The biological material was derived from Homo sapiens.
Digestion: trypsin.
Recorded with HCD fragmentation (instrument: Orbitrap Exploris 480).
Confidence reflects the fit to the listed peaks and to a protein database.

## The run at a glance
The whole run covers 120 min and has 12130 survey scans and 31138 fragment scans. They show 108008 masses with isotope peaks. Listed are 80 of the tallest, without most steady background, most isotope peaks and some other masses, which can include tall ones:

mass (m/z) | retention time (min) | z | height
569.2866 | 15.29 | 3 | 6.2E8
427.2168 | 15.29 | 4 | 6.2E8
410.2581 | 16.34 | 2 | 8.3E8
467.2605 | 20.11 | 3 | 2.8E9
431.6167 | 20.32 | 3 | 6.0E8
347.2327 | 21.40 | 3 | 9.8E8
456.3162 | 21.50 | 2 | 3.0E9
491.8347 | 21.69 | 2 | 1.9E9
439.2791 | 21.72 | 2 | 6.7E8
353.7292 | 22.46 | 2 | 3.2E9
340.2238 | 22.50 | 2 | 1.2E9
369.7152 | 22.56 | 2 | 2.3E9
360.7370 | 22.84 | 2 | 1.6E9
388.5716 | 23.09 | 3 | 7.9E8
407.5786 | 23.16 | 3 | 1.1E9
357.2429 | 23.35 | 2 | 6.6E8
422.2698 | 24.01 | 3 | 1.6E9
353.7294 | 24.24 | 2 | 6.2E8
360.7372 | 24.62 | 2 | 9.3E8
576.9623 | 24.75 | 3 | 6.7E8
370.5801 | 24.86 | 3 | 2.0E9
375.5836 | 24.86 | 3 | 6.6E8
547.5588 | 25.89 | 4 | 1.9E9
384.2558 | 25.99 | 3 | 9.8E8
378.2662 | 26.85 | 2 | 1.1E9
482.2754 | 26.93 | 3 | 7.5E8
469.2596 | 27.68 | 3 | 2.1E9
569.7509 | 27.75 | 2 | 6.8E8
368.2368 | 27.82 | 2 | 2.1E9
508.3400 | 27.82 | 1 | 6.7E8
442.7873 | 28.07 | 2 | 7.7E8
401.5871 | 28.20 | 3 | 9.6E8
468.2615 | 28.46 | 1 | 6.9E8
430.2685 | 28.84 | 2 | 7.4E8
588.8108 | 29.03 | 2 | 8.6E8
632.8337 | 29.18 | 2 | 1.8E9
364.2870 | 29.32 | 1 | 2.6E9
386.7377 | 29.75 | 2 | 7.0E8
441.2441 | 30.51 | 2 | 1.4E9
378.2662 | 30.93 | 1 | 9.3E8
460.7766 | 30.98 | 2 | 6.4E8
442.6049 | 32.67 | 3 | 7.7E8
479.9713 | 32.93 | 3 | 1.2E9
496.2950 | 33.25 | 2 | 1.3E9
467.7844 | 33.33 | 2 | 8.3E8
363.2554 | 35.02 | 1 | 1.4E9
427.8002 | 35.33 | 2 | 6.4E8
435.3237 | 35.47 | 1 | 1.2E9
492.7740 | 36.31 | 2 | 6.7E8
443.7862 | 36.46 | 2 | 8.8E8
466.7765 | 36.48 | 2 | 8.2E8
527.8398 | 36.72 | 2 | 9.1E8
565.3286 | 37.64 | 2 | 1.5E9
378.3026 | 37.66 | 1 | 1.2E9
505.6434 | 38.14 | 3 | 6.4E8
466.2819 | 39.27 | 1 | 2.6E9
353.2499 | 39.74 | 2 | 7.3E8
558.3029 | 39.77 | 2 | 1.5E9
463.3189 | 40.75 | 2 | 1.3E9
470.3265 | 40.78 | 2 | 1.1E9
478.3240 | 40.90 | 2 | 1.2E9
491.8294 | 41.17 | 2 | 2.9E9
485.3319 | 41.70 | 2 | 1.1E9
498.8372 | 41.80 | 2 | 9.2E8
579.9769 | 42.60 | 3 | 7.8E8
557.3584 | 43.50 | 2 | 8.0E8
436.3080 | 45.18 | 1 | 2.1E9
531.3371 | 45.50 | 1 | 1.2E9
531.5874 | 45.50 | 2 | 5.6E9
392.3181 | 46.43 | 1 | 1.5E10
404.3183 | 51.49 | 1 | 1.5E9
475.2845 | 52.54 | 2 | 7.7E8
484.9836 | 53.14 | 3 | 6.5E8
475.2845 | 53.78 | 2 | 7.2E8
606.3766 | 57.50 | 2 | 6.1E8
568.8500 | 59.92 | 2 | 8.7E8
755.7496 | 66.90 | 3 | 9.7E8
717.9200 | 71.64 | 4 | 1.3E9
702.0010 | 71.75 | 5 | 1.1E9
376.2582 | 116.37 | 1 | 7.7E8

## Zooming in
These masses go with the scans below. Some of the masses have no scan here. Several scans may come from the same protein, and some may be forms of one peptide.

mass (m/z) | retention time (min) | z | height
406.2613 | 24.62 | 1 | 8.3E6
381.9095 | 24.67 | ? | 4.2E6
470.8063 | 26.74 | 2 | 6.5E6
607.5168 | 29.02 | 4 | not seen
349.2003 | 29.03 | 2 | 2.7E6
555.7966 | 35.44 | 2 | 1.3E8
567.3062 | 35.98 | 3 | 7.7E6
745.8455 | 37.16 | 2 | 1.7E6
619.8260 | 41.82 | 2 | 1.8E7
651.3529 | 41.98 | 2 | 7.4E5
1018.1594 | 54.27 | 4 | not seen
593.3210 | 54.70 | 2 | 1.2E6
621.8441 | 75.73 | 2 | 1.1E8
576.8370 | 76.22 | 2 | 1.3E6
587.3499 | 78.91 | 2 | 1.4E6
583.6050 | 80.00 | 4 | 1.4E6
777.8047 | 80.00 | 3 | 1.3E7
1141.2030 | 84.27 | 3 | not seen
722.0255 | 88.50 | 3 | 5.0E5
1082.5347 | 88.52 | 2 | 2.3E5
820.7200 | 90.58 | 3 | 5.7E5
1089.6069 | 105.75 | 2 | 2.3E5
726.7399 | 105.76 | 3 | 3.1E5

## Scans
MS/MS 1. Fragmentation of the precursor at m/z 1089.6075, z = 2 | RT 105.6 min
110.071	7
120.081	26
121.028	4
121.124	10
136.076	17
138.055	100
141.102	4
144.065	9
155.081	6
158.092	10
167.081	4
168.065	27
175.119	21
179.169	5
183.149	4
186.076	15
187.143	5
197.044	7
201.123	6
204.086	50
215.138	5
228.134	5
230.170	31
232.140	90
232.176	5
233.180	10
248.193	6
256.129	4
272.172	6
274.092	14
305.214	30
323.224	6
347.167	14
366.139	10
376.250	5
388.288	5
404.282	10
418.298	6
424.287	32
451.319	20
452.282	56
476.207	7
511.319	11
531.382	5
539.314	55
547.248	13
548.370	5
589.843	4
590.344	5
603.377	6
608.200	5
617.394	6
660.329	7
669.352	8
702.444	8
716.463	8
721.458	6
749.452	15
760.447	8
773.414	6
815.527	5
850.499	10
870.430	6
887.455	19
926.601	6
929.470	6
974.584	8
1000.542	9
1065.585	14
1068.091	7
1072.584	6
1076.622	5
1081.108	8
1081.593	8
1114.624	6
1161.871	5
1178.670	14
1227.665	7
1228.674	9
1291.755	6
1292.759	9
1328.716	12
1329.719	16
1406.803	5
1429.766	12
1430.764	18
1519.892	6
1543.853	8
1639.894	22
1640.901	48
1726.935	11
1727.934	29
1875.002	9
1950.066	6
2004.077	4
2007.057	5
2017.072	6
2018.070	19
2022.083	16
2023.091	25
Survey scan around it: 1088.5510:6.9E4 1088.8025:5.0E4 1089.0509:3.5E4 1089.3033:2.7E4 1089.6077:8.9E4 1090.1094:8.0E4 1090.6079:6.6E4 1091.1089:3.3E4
Candidate: (+304.21)-FSPLTTNLINLLAEN(+0.98)GR (99%)
Source protein: ATP synthase peripheral stalk subunit OSCP, mitochondrial (ATP5PO, P48047)
Fragment matches:
mz,ion
120.081,immonium F
158.092,y1-NH3
175.119,y1
232.140,y2
305.214,cleaved tag
347.167,y3
424.287,a1
452.282,b1
476.207,y4
511.319,a2
539.314,b2
547.248,y5
660.329,y6
721.458,a4
749.452,b4
773.414,y7
850.499,b5
870.430,y8-NH3
887.455,y8
1000.542,y9
1065.585,b7
1178.670,b8
1227.665,y11
1228.674,y11 isotope
1291.755,b9
1292.759,b9 isotope
1328.716,y12
1329.719,y12 isotope
1429.766,y13
1430.764,y13 isotope
1639.894,y15
1726.935,y16
2004.077,b16

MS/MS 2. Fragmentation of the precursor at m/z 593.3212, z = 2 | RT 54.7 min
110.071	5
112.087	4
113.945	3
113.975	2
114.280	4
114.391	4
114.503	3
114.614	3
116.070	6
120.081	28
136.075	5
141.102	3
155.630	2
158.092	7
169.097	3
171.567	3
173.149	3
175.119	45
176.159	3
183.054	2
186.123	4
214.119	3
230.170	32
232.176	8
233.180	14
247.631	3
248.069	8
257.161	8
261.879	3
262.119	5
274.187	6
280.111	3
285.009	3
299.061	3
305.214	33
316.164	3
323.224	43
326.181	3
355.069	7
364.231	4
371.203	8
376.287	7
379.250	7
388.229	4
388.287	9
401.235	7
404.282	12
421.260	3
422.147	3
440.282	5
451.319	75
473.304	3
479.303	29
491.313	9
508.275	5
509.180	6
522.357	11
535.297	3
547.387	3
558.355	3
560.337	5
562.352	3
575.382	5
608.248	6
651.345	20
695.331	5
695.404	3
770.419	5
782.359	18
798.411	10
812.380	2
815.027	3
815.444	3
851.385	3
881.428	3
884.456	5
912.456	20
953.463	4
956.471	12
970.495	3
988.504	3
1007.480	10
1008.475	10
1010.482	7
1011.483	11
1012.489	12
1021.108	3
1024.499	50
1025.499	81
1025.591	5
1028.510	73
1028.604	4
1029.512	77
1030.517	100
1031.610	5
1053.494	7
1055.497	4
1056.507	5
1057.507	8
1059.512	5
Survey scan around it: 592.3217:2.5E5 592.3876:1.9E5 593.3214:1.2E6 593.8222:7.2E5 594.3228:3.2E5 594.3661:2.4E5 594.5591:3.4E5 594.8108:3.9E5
Candidate: (+304.21)-VSC(+57.02)FNVR (99%)
Source protein: Integrin alpha-V (ITGAV, P06756)
Fragment matches:
mz,ion
112.087,immonium R-NH3
120.081,immonium F
158.092,y1-NH3
175.119,y1
257.161,y2-NH3
274.187,y2
305.214,cleaved tag
371.203,y3-NH3
376.287,a1
388.229,y3
404.282,b1
473.304,b2-H2O
491.313,b2
535.297,y4
651.345,b3
695.331,y5
770.419,a4
782.359,y6
798.411,b4
884.456,a5
912.456,b5

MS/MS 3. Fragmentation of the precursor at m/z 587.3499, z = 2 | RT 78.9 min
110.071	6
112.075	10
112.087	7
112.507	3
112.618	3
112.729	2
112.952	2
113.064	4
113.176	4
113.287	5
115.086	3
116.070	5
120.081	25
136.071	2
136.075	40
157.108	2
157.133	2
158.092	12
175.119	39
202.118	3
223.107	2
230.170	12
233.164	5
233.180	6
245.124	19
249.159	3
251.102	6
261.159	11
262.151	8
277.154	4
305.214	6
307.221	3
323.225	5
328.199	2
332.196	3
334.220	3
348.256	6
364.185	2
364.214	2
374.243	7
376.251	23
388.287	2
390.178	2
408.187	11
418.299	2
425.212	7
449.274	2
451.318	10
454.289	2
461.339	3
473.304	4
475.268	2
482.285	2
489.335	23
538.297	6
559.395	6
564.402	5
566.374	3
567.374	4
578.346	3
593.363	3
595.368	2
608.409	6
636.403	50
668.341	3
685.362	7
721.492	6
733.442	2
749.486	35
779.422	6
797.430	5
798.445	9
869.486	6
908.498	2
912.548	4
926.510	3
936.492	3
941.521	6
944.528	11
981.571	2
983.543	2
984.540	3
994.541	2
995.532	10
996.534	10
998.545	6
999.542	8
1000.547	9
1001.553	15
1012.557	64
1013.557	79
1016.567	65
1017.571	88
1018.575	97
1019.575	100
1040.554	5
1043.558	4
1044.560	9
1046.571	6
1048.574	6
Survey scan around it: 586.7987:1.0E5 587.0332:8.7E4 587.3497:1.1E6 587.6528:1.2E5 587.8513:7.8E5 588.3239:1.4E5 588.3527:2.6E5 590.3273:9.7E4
Candidate: (+304.21)-ALFLYSR (99%)
Source protein: Integrin alpha-V (ITGAV, P06756)
Fragment matches:
mz,ion
112.087,immonium R-NH3
120.081,immonium F
136.075,immonium Y
157.108,y1-H2O
158.092,y1-NH3
175.119,y1
245.124,y2-NH3
262.151,y2
305.214,cleaved tag
348.256,a1
364.185,int LYS
374.243,int LFL
376.251,b1
408.187,y3-NH3
425.212,y3
461.339,a2
489.335,b2
538.297,y4
578.346,precursor-H2O++
608.409,a3
636.403,b3
668.341,y5-NH3
685.362,y5
721.492,a4
749.486,b4
798.445,y6
912.548,b5
981.571,b6-H2O

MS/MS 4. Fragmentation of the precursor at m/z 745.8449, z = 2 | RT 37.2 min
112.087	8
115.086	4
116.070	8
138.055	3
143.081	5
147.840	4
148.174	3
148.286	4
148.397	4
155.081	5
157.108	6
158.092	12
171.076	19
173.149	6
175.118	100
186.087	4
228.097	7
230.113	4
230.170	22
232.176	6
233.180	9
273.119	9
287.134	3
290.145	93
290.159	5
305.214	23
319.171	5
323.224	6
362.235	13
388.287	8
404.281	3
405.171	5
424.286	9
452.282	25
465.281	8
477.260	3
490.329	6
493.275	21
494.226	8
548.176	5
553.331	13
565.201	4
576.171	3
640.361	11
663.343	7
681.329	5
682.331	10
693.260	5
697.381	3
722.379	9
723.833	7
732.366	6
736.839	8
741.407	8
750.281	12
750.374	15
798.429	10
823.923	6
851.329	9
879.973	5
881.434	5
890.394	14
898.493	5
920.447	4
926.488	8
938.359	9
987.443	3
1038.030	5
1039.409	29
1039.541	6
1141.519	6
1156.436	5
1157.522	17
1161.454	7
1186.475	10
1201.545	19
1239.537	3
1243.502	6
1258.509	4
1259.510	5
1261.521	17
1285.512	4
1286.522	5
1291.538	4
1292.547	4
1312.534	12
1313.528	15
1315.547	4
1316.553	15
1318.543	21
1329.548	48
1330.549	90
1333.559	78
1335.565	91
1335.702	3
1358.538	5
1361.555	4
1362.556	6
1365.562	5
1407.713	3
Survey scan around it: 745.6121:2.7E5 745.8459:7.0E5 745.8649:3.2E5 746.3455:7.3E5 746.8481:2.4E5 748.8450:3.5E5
Candidate: (+304.21)-FTSTGQC(+57.02)N(+0.98)DR (99%)
Source protein: Fibrillin-1 (FBN1, P35555)
Fragment matches:
mz,ion
112.087,immonium R-NH3
157.108,y1-H2O
158.092,y1-NH3
175.118,y1
273.119,y2-NH3
287.134,int TGQ
290.145,y2
305.214,cleaved tag
405.171,y3
424.286,a1
452.282,b1
548.176,y4-NH3
553.331,b2
565.201,y4
640.361,b3
693.260,y5
736.839,precursor-H2O++
741.407,b4
750.281,y6
798.429,b5
851.329,y7
898.493,a6
926.488,b6
938.359,y8
1039.409,y9
1201.545,b8

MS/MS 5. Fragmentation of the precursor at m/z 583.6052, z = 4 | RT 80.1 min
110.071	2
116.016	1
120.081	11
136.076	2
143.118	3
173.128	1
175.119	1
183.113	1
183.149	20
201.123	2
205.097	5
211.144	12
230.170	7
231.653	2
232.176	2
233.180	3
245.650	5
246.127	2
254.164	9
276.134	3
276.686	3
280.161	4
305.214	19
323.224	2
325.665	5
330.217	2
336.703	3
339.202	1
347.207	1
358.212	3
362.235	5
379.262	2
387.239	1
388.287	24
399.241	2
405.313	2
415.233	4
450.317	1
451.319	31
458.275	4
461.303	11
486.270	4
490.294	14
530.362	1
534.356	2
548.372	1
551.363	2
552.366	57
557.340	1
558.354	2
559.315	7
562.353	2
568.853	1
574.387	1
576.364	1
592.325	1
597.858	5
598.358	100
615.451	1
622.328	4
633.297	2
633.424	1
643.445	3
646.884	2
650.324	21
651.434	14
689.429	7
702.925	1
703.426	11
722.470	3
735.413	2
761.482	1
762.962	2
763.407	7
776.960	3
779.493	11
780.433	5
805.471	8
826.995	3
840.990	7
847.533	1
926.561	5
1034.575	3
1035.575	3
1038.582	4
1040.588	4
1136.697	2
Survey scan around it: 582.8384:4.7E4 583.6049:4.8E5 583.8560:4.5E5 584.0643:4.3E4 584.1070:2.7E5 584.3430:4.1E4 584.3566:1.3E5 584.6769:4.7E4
Candidate: (+304.21)-GQC(+57.02)IK(+304.21)PLFGAVTK(+304.21) (99%)
Source protein: Fibrillin-1 (FBN1, P35555)
Fragment matches:
mz,ion
120.081,immonium F
173.128,int VT-CO
183.113,int VT-H2O
183.149,int PL-CO
201.123,int VT
205.097,int FG
211.144,int PL
276.134,int FGA
276.686,y2++
305.214,cleaved tag
358.212,int PLF
362.235,b1
415.233,int PLFG
451.319,y1
486.270,int PLFGA
490.294,b2
530.362,int K(+304.21)P
534.356,y2-H2O
552.366,y2
568.853,y8++
598.358,b5++
622.328,a3
633.297,b3-NH3
633.424,y3-H2O
643.445,int IK(+304.21)P
646.884,b6++
650.324,b3
651.434,y3
703.426,b7++
722.470,y4
735.413,a4
761.482,y5-H2O
763.407,b4
776.960,b8++
779.493,y5
805.471,b9++
840.990,b10++
926.561,y6
1136.697,y8

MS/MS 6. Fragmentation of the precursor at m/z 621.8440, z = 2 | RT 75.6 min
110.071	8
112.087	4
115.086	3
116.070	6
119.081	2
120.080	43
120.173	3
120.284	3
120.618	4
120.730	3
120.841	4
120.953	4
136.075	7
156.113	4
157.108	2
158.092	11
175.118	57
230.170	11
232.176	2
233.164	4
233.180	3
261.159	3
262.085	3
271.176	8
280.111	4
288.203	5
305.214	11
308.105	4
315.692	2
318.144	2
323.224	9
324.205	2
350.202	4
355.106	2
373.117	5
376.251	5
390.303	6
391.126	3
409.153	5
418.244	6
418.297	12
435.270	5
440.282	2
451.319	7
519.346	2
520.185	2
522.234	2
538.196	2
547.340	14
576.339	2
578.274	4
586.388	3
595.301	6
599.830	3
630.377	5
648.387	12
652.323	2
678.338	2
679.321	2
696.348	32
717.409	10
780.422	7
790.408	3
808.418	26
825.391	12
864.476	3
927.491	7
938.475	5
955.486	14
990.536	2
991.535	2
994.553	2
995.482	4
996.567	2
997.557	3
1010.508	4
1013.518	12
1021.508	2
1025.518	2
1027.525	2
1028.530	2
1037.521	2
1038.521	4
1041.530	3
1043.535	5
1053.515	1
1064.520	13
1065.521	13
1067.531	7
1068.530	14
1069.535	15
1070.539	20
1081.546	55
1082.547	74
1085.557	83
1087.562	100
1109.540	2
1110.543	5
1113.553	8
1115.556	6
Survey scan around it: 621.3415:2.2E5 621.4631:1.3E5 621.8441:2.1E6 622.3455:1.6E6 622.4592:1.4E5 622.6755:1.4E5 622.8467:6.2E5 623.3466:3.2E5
Candidate: (+304.21)-LETC(+57.02)FLR (99%)
Source protein: Fibrillin-1 (FBN1, P35555)
Fragment matches:
mz,ion
112.087,immonium R-NH3
120.080,immonium F
157.108,y1-H2O
158.092,y1-NH3
175.118,y1
271.176,y2-NH3
288.203,y2
305.214,cleaved tag
373.117,int ETC(+57.02)-H2O
390.303,a1
391.126,int ETC(+57.02)
409.153,int TC(+57.02)F
418.244,y3-NH3
418.297,b1
435.270,y3
519.346,a2
522.234,int TC(+57.02)FL
538.196,int ETC(+57.02)F
547.340,b2
578.274,y4-NH3
595.301,y4
630.377,b3-H2O
648.387,b3
678.338,y5-H2O
679.321,y5-NH3
696.348,y5
780.422,a4
790.408,b4-H2O
808.418,b4
825.391,y6
927.491,a5
955.486,b5

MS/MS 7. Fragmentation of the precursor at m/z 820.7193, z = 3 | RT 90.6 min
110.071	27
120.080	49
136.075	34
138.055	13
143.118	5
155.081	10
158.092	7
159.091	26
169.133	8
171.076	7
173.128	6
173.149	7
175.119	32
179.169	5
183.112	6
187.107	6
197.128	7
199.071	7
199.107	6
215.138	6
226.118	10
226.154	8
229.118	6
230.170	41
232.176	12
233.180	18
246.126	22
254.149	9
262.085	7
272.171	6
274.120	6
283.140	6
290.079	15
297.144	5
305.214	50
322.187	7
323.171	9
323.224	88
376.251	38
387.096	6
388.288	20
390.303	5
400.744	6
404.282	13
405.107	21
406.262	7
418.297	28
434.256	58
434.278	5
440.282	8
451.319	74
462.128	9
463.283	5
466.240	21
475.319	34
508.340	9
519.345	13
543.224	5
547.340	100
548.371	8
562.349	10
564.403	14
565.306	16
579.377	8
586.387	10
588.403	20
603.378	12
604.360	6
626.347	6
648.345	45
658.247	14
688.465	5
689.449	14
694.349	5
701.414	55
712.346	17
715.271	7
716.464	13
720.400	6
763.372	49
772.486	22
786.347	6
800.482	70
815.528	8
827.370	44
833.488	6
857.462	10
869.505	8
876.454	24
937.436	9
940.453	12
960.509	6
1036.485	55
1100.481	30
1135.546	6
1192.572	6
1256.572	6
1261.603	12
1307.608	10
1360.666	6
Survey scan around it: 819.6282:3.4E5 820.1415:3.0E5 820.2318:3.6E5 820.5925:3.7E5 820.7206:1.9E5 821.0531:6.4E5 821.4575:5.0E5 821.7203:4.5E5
Candidate: (+304.21)-EIPGVC(+57.02)EN(+0.98)GVC(+57.02)IN(+0.98)M(+15.99)VGSFR (98%)
Source protein: Fibrillin-1 (FBN1, P35555)
Fragment matches:
mz,ion
120.080,immonium F
158.092,y1-NH3
175.119,y1
254.149,int PGV
305.214,cleaved tag
322.187,y2
387.096,int C(+57.02)EN(+0.98)-H2O
405.107,int C(+57.02)EN(+0.98)
406.262,a1
434.256,b1
462.128,int C(+57.02)EN(+0.98)G
466.240,y4
519.345,a2
543.224,int PGVC(+57.02)E
547.340,b2
565.306,y5
648.345,y6-CH4SO
658.247,int PGVC(+57.02)EN(+0.98)
701.414,b4
712.346,y6
763.372,y7-CH4SO
772.486,a5
800.482,b5
827.370,y7
876.454,y8-CH4SO
940.453,y8
960.509,b6
1036.485,y9-CH4SO
1100.481,y9
1192.572,y11-CH4SO
1256.572,y11
1261.603,b9
1307.608,y12-CH4SO
1360.666,b10

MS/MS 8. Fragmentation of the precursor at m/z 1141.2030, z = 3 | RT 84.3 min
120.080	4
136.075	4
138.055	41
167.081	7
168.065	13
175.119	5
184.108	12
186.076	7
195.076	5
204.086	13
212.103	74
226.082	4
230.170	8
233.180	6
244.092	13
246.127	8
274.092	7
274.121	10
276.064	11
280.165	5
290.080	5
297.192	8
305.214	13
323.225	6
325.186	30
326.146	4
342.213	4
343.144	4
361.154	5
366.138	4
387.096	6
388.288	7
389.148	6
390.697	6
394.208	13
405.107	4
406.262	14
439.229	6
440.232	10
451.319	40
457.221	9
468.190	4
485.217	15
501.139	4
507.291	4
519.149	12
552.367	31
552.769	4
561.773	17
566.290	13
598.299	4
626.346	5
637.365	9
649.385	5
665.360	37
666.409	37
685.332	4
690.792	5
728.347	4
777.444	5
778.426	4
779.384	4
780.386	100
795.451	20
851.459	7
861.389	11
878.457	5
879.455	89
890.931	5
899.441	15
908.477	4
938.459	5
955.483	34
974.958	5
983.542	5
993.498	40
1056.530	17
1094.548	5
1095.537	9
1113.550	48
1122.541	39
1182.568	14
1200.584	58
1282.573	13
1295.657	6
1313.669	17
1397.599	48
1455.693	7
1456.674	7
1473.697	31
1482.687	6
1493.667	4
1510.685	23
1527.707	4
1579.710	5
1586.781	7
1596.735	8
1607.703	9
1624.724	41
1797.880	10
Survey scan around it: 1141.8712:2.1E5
Candidate: (+304.21)-TC(+57.02)VDVNEC(+57.02)DLNPNIC(+57.02)LSGTC(+57.02)ENTK(+304.21) (99%)
Source protein: Fibrillin-1 (FBN1, P35555)
Fragment matches:
mz,ion
184.108,int NP-CO
212.103,int NP
226.082,int NE-H2O
244.092,int NE
246.127,int IC(+57.02)-CO
274.121,int IC(+57.02)
276.064,int C(+57.02)D
290.080,int EC(+57.02)
305.214,cleaved tag
325.186,int LNP
326.146,int NPN
343.144,int C(+57.02)LS-H2O
361.154,int C(+57.02)LS
387.096,int EC(+57.02)D-H2O
389.148,int C(+57.02)DL
405.107,int EC(+57.02)D
406.262,b1
439.229,int LNPN
451.319,y1
485.217,int PNIC(+57.02)
519.149,int NEC(+57.02)D
552.367,y2
566.290,b2
598.299,int PNIC(+57.02)L
637.365,a3
649.385,y3-NH3
665.360,b3
666.409,y3
685.332,int PNIC(+57.02)LS
728.347,y10-H2O++
777.444,y4-H2O
778.426,y4-NH3
780.386,b4
795.451,y4
851.459,a5
879.455,b5
890.931,y13-NH3++
899.441,y13++
938.459,y5-NH3
955.483,y5
993.498,b6
1056.530,y6
1094.548,a7
1095.537,y7-H2O
1113.550,y7
1122.541,b7
1182.568,y8-H2O
1200.584,y8
1282.573,b8
1295.657,y9-H2O
1313.669,y9
1397.599,b9
1455.693,y10-H2O
1456.674,y10-NH3
1473.697,y10
1482.687,a10
1493.667,b10-NH3
1510.685,b10
1586.781,y11
1596.735,a11
1607.703,b11-NH3
1624.724,b11
1797.880,y13

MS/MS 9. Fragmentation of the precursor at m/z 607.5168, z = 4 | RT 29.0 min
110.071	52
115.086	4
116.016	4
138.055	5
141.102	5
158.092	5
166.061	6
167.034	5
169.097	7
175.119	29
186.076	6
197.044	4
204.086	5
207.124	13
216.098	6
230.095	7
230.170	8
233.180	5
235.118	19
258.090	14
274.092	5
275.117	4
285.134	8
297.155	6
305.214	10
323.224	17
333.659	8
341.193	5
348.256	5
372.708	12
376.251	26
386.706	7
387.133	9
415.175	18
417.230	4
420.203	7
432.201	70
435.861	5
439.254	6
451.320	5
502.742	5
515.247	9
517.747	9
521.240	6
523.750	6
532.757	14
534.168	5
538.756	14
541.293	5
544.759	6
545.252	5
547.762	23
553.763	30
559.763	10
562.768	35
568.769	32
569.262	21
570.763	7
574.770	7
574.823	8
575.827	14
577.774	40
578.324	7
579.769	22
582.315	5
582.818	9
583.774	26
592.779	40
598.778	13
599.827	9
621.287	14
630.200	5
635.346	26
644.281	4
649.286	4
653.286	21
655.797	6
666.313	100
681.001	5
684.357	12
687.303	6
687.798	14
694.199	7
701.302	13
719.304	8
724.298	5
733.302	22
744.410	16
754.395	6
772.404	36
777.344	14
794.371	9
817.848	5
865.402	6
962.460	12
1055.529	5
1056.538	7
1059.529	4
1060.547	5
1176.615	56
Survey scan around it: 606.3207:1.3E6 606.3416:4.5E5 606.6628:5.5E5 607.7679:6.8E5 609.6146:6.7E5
Candidate: (+304.21)-AW(+15.99)GHPC(+57.02)EM(+15.99)C(+57.02)PAQPHPC(+57.02)R (90%)
Source protein: Fibrillin-1 (FBN1, P35555)
Fragment matches:
mz,ion
110.071,immonium H
141.102,int PA-CO
158.092,y1-NH3
169.097,int PA
175.119,y1
207.124,int HP-CO
230.095,int PC(+57.02)-CO
235.118,int HP
258.090,int PC(+57.02)
285.134,y4++
297.155,int PAQ
305.214,cleaved tag
333.659,y5++
348.256,a1
376.251,b1
386.706,b4++
387.133,int PC(+57.02)E
415.175,y3-NH3
432.201,y3
515.247,b6++
534.168,int PC(+57.02)EM(+15.99)
569.262,y4
570.763,b7-H2O++
578.324,b2
579.769,b7++
635.346,b3
644.281,b8-H2O++
649.286,y5-NH3
653.286,b8++
666.313,y5
694.199,int PC(+57.02)EM(+15.99)C(+57.02)
724.298,b9-H2O++
733.302,b9++
744.410,a4
754.395,b4-H2O
772.404,b4
777.344,y6-NH3
794.371,y6
865.402,y7
962.460,y8

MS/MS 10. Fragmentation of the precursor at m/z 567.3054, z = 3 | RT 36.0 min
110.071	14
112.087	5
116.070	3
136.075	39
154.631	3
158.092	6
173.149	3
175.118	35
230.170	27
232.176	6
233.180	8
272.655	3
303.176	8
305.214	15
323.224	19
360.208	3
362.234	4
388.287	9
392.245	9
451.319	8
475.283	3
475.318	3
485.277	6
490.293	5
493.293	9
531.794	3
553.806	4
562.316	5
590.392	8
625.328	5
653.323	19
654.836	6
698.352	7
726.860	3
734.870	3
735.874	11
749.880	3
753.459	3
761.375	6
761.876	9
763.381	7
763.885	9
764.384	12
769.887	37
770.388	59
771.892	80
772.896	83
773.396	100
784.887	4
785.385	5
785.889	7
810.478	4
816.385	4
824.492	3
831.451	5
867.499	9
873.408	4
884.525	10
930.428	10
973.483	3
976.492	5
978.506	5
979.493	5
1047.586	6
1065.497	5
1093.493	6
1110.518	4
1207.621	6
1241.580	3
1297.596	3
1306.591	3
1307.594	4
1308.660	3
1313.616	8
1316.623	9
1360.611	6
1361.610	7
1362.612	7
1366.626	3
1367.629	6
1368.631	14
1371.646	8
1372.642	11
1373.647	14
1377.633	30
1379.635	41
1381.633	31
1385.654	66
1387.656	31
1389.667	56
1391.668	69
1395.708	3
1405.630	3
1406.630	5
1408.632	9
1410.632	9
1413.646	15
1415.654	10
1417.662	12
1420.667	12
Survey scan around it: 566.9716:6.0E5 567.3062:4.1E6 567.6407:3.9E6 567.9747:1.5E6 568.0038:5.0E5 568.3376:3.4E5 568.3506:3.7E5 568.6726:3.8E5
Candidate: (+304.21)-STC(+57.02)YGGYK(+304.21)R (90%)
Source protein: Fibrillin-1 (FBN1, P35555)
Fragment matches:
mz,ion
112.087,immonium R-NH3
136.075,immonium Y
158.092,y1-NH3
175.118,y1
305.214,cleaved tag
392.245,b1
475.283,b2-H2O
493.293,b2
590.392,y2-NH3
625.328,a3
653.323,b3
654.836,y8++
753.459,y3-NH3
810.478,y4-NH3
816.385,b4
867.499,y5-NH3
873.408,b5
884.525,y5
930.428,b6
1047.586,y6
1065.497,a7
1093.493,b7
1207.621,y7
1308.660,y8

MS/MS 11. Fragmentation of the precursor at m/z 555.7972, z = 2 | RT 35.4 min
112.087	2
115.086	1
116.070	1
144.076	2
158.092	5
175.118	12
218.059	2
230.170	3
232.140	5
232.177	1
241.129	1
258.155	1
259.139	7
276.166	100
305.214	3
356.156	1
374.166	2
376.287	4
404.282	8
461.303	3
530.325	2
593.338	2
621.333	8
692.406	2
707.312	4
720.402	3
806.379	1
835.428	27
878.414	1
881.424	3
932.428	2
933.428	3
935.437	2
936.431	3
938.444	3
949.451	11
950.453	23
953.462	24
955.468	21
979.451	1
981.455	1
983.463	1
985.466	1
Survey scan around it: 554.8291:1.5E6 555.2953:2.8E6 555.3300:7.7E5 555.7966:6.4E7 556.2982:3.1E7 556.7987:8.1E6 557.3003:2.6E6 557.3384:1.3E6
Candidate: (+304.21)-VGC(+57.02)VDTR (99%)
Source protein: Fibrillin-1 (FBN1, P35555) (or a close relative)
Fragment matches:
mz,ion
112.087,immonium R-NH3
158.092,y1-NH3
175.118,y1
218.059,int GC(+57.02)
258.155,y2-H2O
259.139,y2-NH3
276.166,y2
305.214,cleaved tag
374.166,y3-NH3
376.287,a1
404.282,b1
461.303,b2
593.338,a3
621.333,b3
692.406,a4
707.312,y6
720.402,b4
835.428,b5

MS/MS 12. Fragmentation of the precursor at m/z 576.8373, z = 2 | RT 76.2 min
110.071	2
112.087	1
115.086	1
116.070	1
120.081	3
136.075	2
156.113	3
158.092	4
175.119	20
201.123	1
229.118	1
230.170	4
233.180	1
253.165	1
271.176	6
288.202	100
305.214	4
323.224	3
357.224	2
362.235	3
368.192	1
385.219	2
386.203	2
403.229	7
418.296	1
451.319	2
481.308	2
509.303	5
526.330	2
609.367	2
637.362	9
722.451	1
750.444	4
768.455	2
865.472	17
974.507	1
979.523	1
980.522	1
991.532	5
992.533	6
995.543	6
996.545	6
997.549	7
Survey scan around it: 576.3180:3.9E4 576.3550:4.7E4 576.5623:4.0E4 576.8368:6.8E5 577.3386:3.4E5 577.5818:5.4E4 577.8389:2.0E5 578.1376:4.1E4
Candidate: (+304.21)-GFQLDLR (98%)
Source protein: Fibrillin-1 (FBN1, P35555)
Fragment matches:
mz,ion
112.087,immonium R-NH3
120.081,immonium F
158.092,y1-NH3
175.119,y1
201.123,int LD-CO
229.118,int LD
271.176,y2-NH3
288.202,y2
305.214,cleaved tag
362.235,b1
385.219,y3-H2O
386.203,y3-NH3
403.229,y3
481.308,a2
509.303,b2
609.367,a3
637.362,b3
722.451,a4
750.444,b4
865.472,b5

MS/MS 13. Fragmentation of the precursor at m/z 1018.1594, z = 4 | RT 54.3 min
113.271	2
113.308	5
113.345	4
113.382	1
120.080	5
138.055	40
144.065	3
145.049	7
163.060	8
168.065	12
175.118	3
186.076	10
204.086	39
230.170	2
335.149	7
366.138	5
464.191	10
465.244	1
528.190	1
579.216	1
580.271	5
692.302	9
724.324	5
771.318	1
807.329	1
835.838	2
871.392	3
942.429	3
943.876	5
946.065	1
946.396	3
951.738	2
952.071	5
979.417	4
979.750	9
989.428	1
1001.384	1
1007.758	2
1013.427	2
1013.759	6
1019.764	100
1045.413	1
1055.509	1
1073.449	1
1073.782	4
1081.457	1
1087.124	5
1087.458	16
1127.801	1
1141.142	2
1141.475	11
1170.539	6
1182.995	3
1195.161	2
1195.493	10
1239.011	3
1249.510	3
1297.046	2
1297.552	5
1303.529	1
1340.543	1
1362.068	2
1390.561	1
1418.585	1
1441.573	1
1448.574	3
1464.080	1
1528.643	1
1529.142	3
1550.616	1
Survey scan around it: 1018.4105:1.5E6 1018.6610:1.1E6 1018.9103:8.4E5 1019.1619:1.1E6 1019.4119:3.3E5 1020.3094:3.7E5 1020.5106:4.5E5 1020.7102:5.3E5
Candidate: (+304.21)-C(+57.02)DSGFALDSEERN(+1216.42)C(+57.02)TDIDEC(+57.02)R (90%)
Source protein: Fibrillin-1 (FBN1, P35555)
Fragment matches:
mz,ion
120.080,immonium F
138.055,HexNAc fragment
144.065,HexNAc fragment
168.065,HexNAc-2H2O
175.118,y1
186.076,HexNAc-H2O
204.086,HexNAc
335.149,y2
366.138,HexHexNAc
464.191,y3
465.244,b1
528.190,Hex2HexNAc
579.216,y4
580.271,b2
692.302,y5
724.324,b4
807.329,y6
871.392,b5
942.429,b6
951.738,Y0+++
952.071,Y0+++ isotope
1055.509,b7
1081.457,b16++
1087.124,Y2+++
1087.458,Y2+++ isotope
1141.142,Y3+++
1170.539,b8
1195.161,Y4+++
1528.643,Y1++
1529.142,Y1++ isotope

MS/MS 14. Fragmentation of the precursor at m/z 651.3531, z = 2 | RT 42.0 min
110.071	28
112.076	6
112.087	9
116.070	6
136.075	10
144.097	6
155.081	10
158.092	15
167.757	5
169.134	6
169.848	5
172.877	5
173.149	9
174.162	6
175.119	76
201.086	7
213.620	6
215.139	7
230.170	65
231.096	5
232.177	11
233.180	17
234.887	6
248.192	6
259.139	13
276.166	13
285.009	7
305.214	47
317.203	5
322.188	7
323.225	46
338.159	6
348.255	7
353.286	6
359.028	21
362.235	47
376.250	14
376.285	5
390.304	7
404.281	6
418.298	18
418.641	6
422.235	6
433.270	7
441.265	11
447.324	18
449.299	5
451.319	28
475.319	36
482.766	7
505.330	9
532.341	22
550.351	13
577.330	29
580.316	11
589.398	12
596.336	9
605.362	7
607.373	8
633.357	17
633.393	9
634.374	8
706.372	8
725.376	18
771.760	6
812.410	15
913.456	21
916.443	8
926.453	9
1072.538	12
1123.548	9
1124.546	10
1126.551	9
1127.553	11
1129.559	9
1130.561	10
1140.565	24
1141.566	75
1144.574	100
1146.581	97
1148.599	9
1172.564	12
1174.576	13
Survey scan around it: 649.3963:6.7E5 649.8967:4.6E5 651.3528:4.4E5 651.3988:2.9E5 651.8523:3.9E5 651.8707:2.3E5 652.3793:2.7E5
Candidate: (+304.21)-AGYQ(+0.98)STLTR (99%)
Source protein: Fibrillin-1 (FBN1, P35555)
Fragment matches:
mz,ion
112.087,immonium R-NH3
136.075,immonium Y
158.092,y1-NH3
175.119,y1
259.139,y2-NH3
276.166,y2
305.214,cleaved tag
348.255,a1
376.250,b1
433.270,b2
577.330,y5
596.336,b3
706.372,y6
725.376,b4
812.410,b5
913.456,b6
926.453,y8

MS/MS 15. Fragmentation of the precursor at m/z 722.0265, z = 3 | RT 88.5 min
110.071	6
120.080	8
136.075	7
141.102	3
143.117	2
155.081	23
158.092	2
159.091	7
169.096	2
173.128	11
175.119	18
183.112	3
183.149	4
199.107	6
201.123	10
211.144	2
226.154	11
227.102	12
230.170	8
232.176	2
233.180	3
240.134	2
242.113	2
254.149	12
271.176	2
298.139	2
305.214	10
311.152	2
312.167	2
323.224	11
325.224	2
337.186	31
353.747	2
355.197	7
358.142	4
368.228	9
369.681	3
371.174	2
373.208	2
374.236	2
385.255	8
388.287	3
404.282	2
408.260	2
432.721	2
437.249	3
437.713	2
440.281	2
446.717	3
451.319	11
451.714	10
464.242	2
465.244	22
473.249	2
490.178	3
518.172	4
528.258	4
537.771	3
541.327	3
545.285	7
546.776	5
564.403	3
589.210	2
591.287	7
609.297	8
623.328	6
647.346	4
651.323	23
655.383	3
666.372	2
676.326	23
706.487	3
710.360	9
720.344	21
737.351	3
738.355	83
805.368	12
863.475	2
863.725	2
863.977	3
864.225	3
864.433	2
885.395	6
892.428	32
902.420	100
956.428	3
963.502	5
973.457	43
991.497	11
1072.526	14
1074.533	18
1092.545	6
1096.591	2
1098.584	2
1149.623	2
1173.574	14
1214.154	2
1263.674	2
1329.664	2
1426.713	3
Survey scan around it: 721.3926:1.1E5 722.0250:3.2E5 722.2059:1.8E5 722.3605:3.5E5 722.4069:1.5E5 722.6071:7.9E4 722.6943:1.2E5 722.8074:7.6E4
Candidate: (+304.21)-C(+57.02)WSPGVTVAPEMC(+57.02)PIR (99%)
Source protein: Fibrillin-1 (FBN1, P35555)
Fragment matches:
mz,ion
141.102,int AP-CO
155.081,int PG
158.092,y1-NH3
159.091,immonium W
169.096,int AP
173.128,int VT-CO
175.119,y1
183.112,int VT-H2O
183.149,int PI-CO
199.107,int PE-CO
201.123,int VT
211.144,int PI
227.102,int PE
242.113,int SPG
254.149,int PGV
271.176,y2-NH3
298.139,int APE
305.214,cleaved tag
355.197,int PGVT
358.142,int PEM
368.228,y3-NH3
371.174,int C(+57.02)PI
385.255,y3
437.249,a1
451.714,y7++
465.244,b1
518.172,int PEMC(+57.02)
528.258,y4-NH3
545.285,y4
623.328,a2
651.323,b2
676.326,y5
710.360,a3
720.344,b3-H2O
738.355,b3
805.368,y6
864.433,a5
885.395,y7-NH3
892.428,b5
902.420,y7
956.428,y8-NH3
963.502,a6
973.457,y8
991.497,b6
1072.526,y9
1074.533,b7-H2O
1092.545,b7
1173.574,y10
1329.664,y12
1426.713,y13

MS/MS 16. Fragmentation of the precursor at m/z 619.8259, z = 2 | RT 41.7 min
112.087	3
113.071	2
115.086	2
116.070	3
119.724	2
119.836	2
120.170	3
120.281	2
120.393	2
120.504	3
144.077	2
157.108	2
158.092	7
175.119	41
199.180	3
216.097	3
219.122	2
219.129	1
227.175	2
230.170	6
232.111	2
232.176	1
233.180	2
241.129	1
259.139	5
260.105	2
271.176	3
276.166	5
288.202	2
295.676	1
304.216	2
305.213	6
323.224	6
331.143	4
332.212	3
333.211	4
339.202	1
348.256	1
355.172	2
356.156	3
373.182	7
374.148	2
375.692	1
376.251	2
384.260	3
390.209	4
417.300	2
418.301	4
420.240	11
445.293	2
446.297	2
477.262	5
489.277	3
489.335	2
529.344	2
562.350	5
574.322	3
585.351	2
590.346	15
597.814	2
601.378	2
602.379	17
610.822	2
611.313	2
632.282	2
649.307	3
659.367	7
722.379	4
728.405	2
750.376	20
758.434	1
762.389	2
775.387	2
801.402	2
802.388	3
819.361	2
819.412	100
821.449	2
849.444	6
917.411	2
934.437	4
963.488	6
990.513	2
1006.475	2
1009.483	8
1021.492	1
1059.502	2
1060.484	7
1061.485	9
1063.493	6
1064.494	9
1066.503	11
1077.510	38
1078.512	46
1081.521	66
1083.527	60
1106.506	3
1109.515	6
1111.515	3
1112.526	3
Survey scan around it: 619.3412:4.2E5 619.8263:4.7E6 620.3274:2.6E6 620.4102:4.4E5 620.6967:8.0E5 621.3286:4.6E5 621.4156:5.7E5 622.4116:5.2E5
Candidate: (+304.21)-N(+0.98)GLC(+57.02)VNTR (99%)
Source protein: Fibrillin-1 (FBN1, P35555)
Fragment matches:
mz,ion
112.087,immonium R-NH3
157.108,y1-H2O
158.092,y1-NH3
175.119,y1
259.139,y2-NH3
276.166,y2
305.213,cleaved tag
331.143,int GLC(+57.02)
373.182,y3-NH3
374.148,int C(+57.02)VN
390.209,y3
420.240,b1
477.262,b2
489.277,y4
562.350,a3
590.346,b3
610.822,precursor-H2O++
611.313,precursor-NH3++
632.282,y5-NH3
649.307,y5
722.379,a4
750.376,b4
762.389,y6
801.402,y7-H2O
802.388,y7-NH3
819.412,y7
821.449,a5
849.444,b5
963.488,b6

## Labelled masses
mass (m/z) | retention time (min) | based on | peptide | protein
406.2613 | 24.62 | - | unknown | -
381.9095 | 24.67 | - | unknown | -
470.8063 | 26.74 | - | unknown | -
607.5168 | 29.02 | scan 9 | (+304.21)-AW(+15.99)GHPC(+57.02)EM(+15.99)C(+57.02)PAQPHPC(+57.02)R | FBN1
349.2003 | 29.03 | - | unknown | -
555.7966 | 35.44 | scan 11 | (+304.21)-VGC(+57.02)VDTR | FBN1 (or a close relative)
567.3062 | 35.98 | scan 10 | (+304.21)-STC(+57.02)YGGYK(+304.21)R | FBN1
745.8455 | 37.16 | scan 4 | (+304.21)-FTSTGQC(+57.02)N(+0.98)DR | FBN1
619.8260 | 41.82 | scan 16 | (+304.21)-N(+0.98)GLC(+57.02)VNTR | FBN1
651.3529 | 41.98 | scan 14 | (+304.21)-AGYQ(+0.98)STLTR | FBN1
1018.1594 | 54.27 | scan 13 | (+304.21)-C(+57.02)DSGFALDSEERN(+1216.42)C(+57.02)TDIDEC(+57.02)R | FBN1
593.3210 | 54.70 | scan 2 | (+304.21)-VSC(+57.02)FNVR | ITGAV
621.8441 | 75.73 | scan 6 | (+304.21)-LETC(+57.02)FLR | FBN1
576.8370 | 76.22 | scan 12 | (+304.21)-GFQLDLR | FBN1
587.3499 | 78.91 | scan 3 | (+304.21)-ALFLYSR | ITGAV
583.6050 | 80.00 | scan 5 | (+304.21)-GQC(+57.02)IK(+304.21)PLFGAVTK(+304.21) | FBN1
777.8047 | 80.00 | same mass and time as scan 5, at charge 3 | (+304.21)-GQC(+57.02)IK(+304.21)PLFGAVTK(+304.21) | FBN1
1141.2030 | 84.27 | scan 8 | (+304.21)-TC(+57.02)VDVNEC(+57.02)DLNPNIC(+57.02)LSGTC(+57.02)ENTK(+304.21) | FBN1
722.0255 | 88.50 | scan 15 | (+304.21)-C(+57.02)WSPGVTVAPEMC(+57.02)PIR | FBN1
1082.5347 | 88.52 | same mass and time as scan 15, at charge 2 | (+304.21)-C(+57.02)WSPGVTVAPEMC(+57.02)PIR | FBN1
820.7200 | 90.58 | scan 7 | (+304.21)-EIPGVC(+57.02)EN(+0.98)GVC(+57.02)IN(+0.98)M(+15.99)VGSFR | FBN1
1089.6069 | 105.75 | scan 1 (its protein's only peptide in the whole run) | (+304.21)-FSPLTTNLINLLAEN(+0.98)GR | ATP5PO (rests on one peptide)
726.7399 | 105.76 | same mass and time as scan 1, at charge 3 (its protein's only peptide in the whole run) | (+304.21)-FSPLTTNLINLLAEN(+0.98)GR | ATP5PO (rests on one peptide)

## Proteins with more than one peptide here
- Scans 2 and 3: 2 peptides of Integrin alpha-V (ITGAV, P06756). These scans cover residues 500-506 and 541-547 of its 1048 residues.
- Scans 4, 5, 6, 7, 8, 9, 10, 11, 12, 13, 14, 15 and 16: 13 peptides of Fibrillin-1 (FBN1, P35555). These scans cover residues 216-232, 365-380, 479-485, 517-525, 659-680, 923-930, 955-961, 1055-1075, 1277-1300, 1524-1530, 1772-1790 and 1841-1850 of its 2871 residues. 1 of the peptides could also come from a close relative.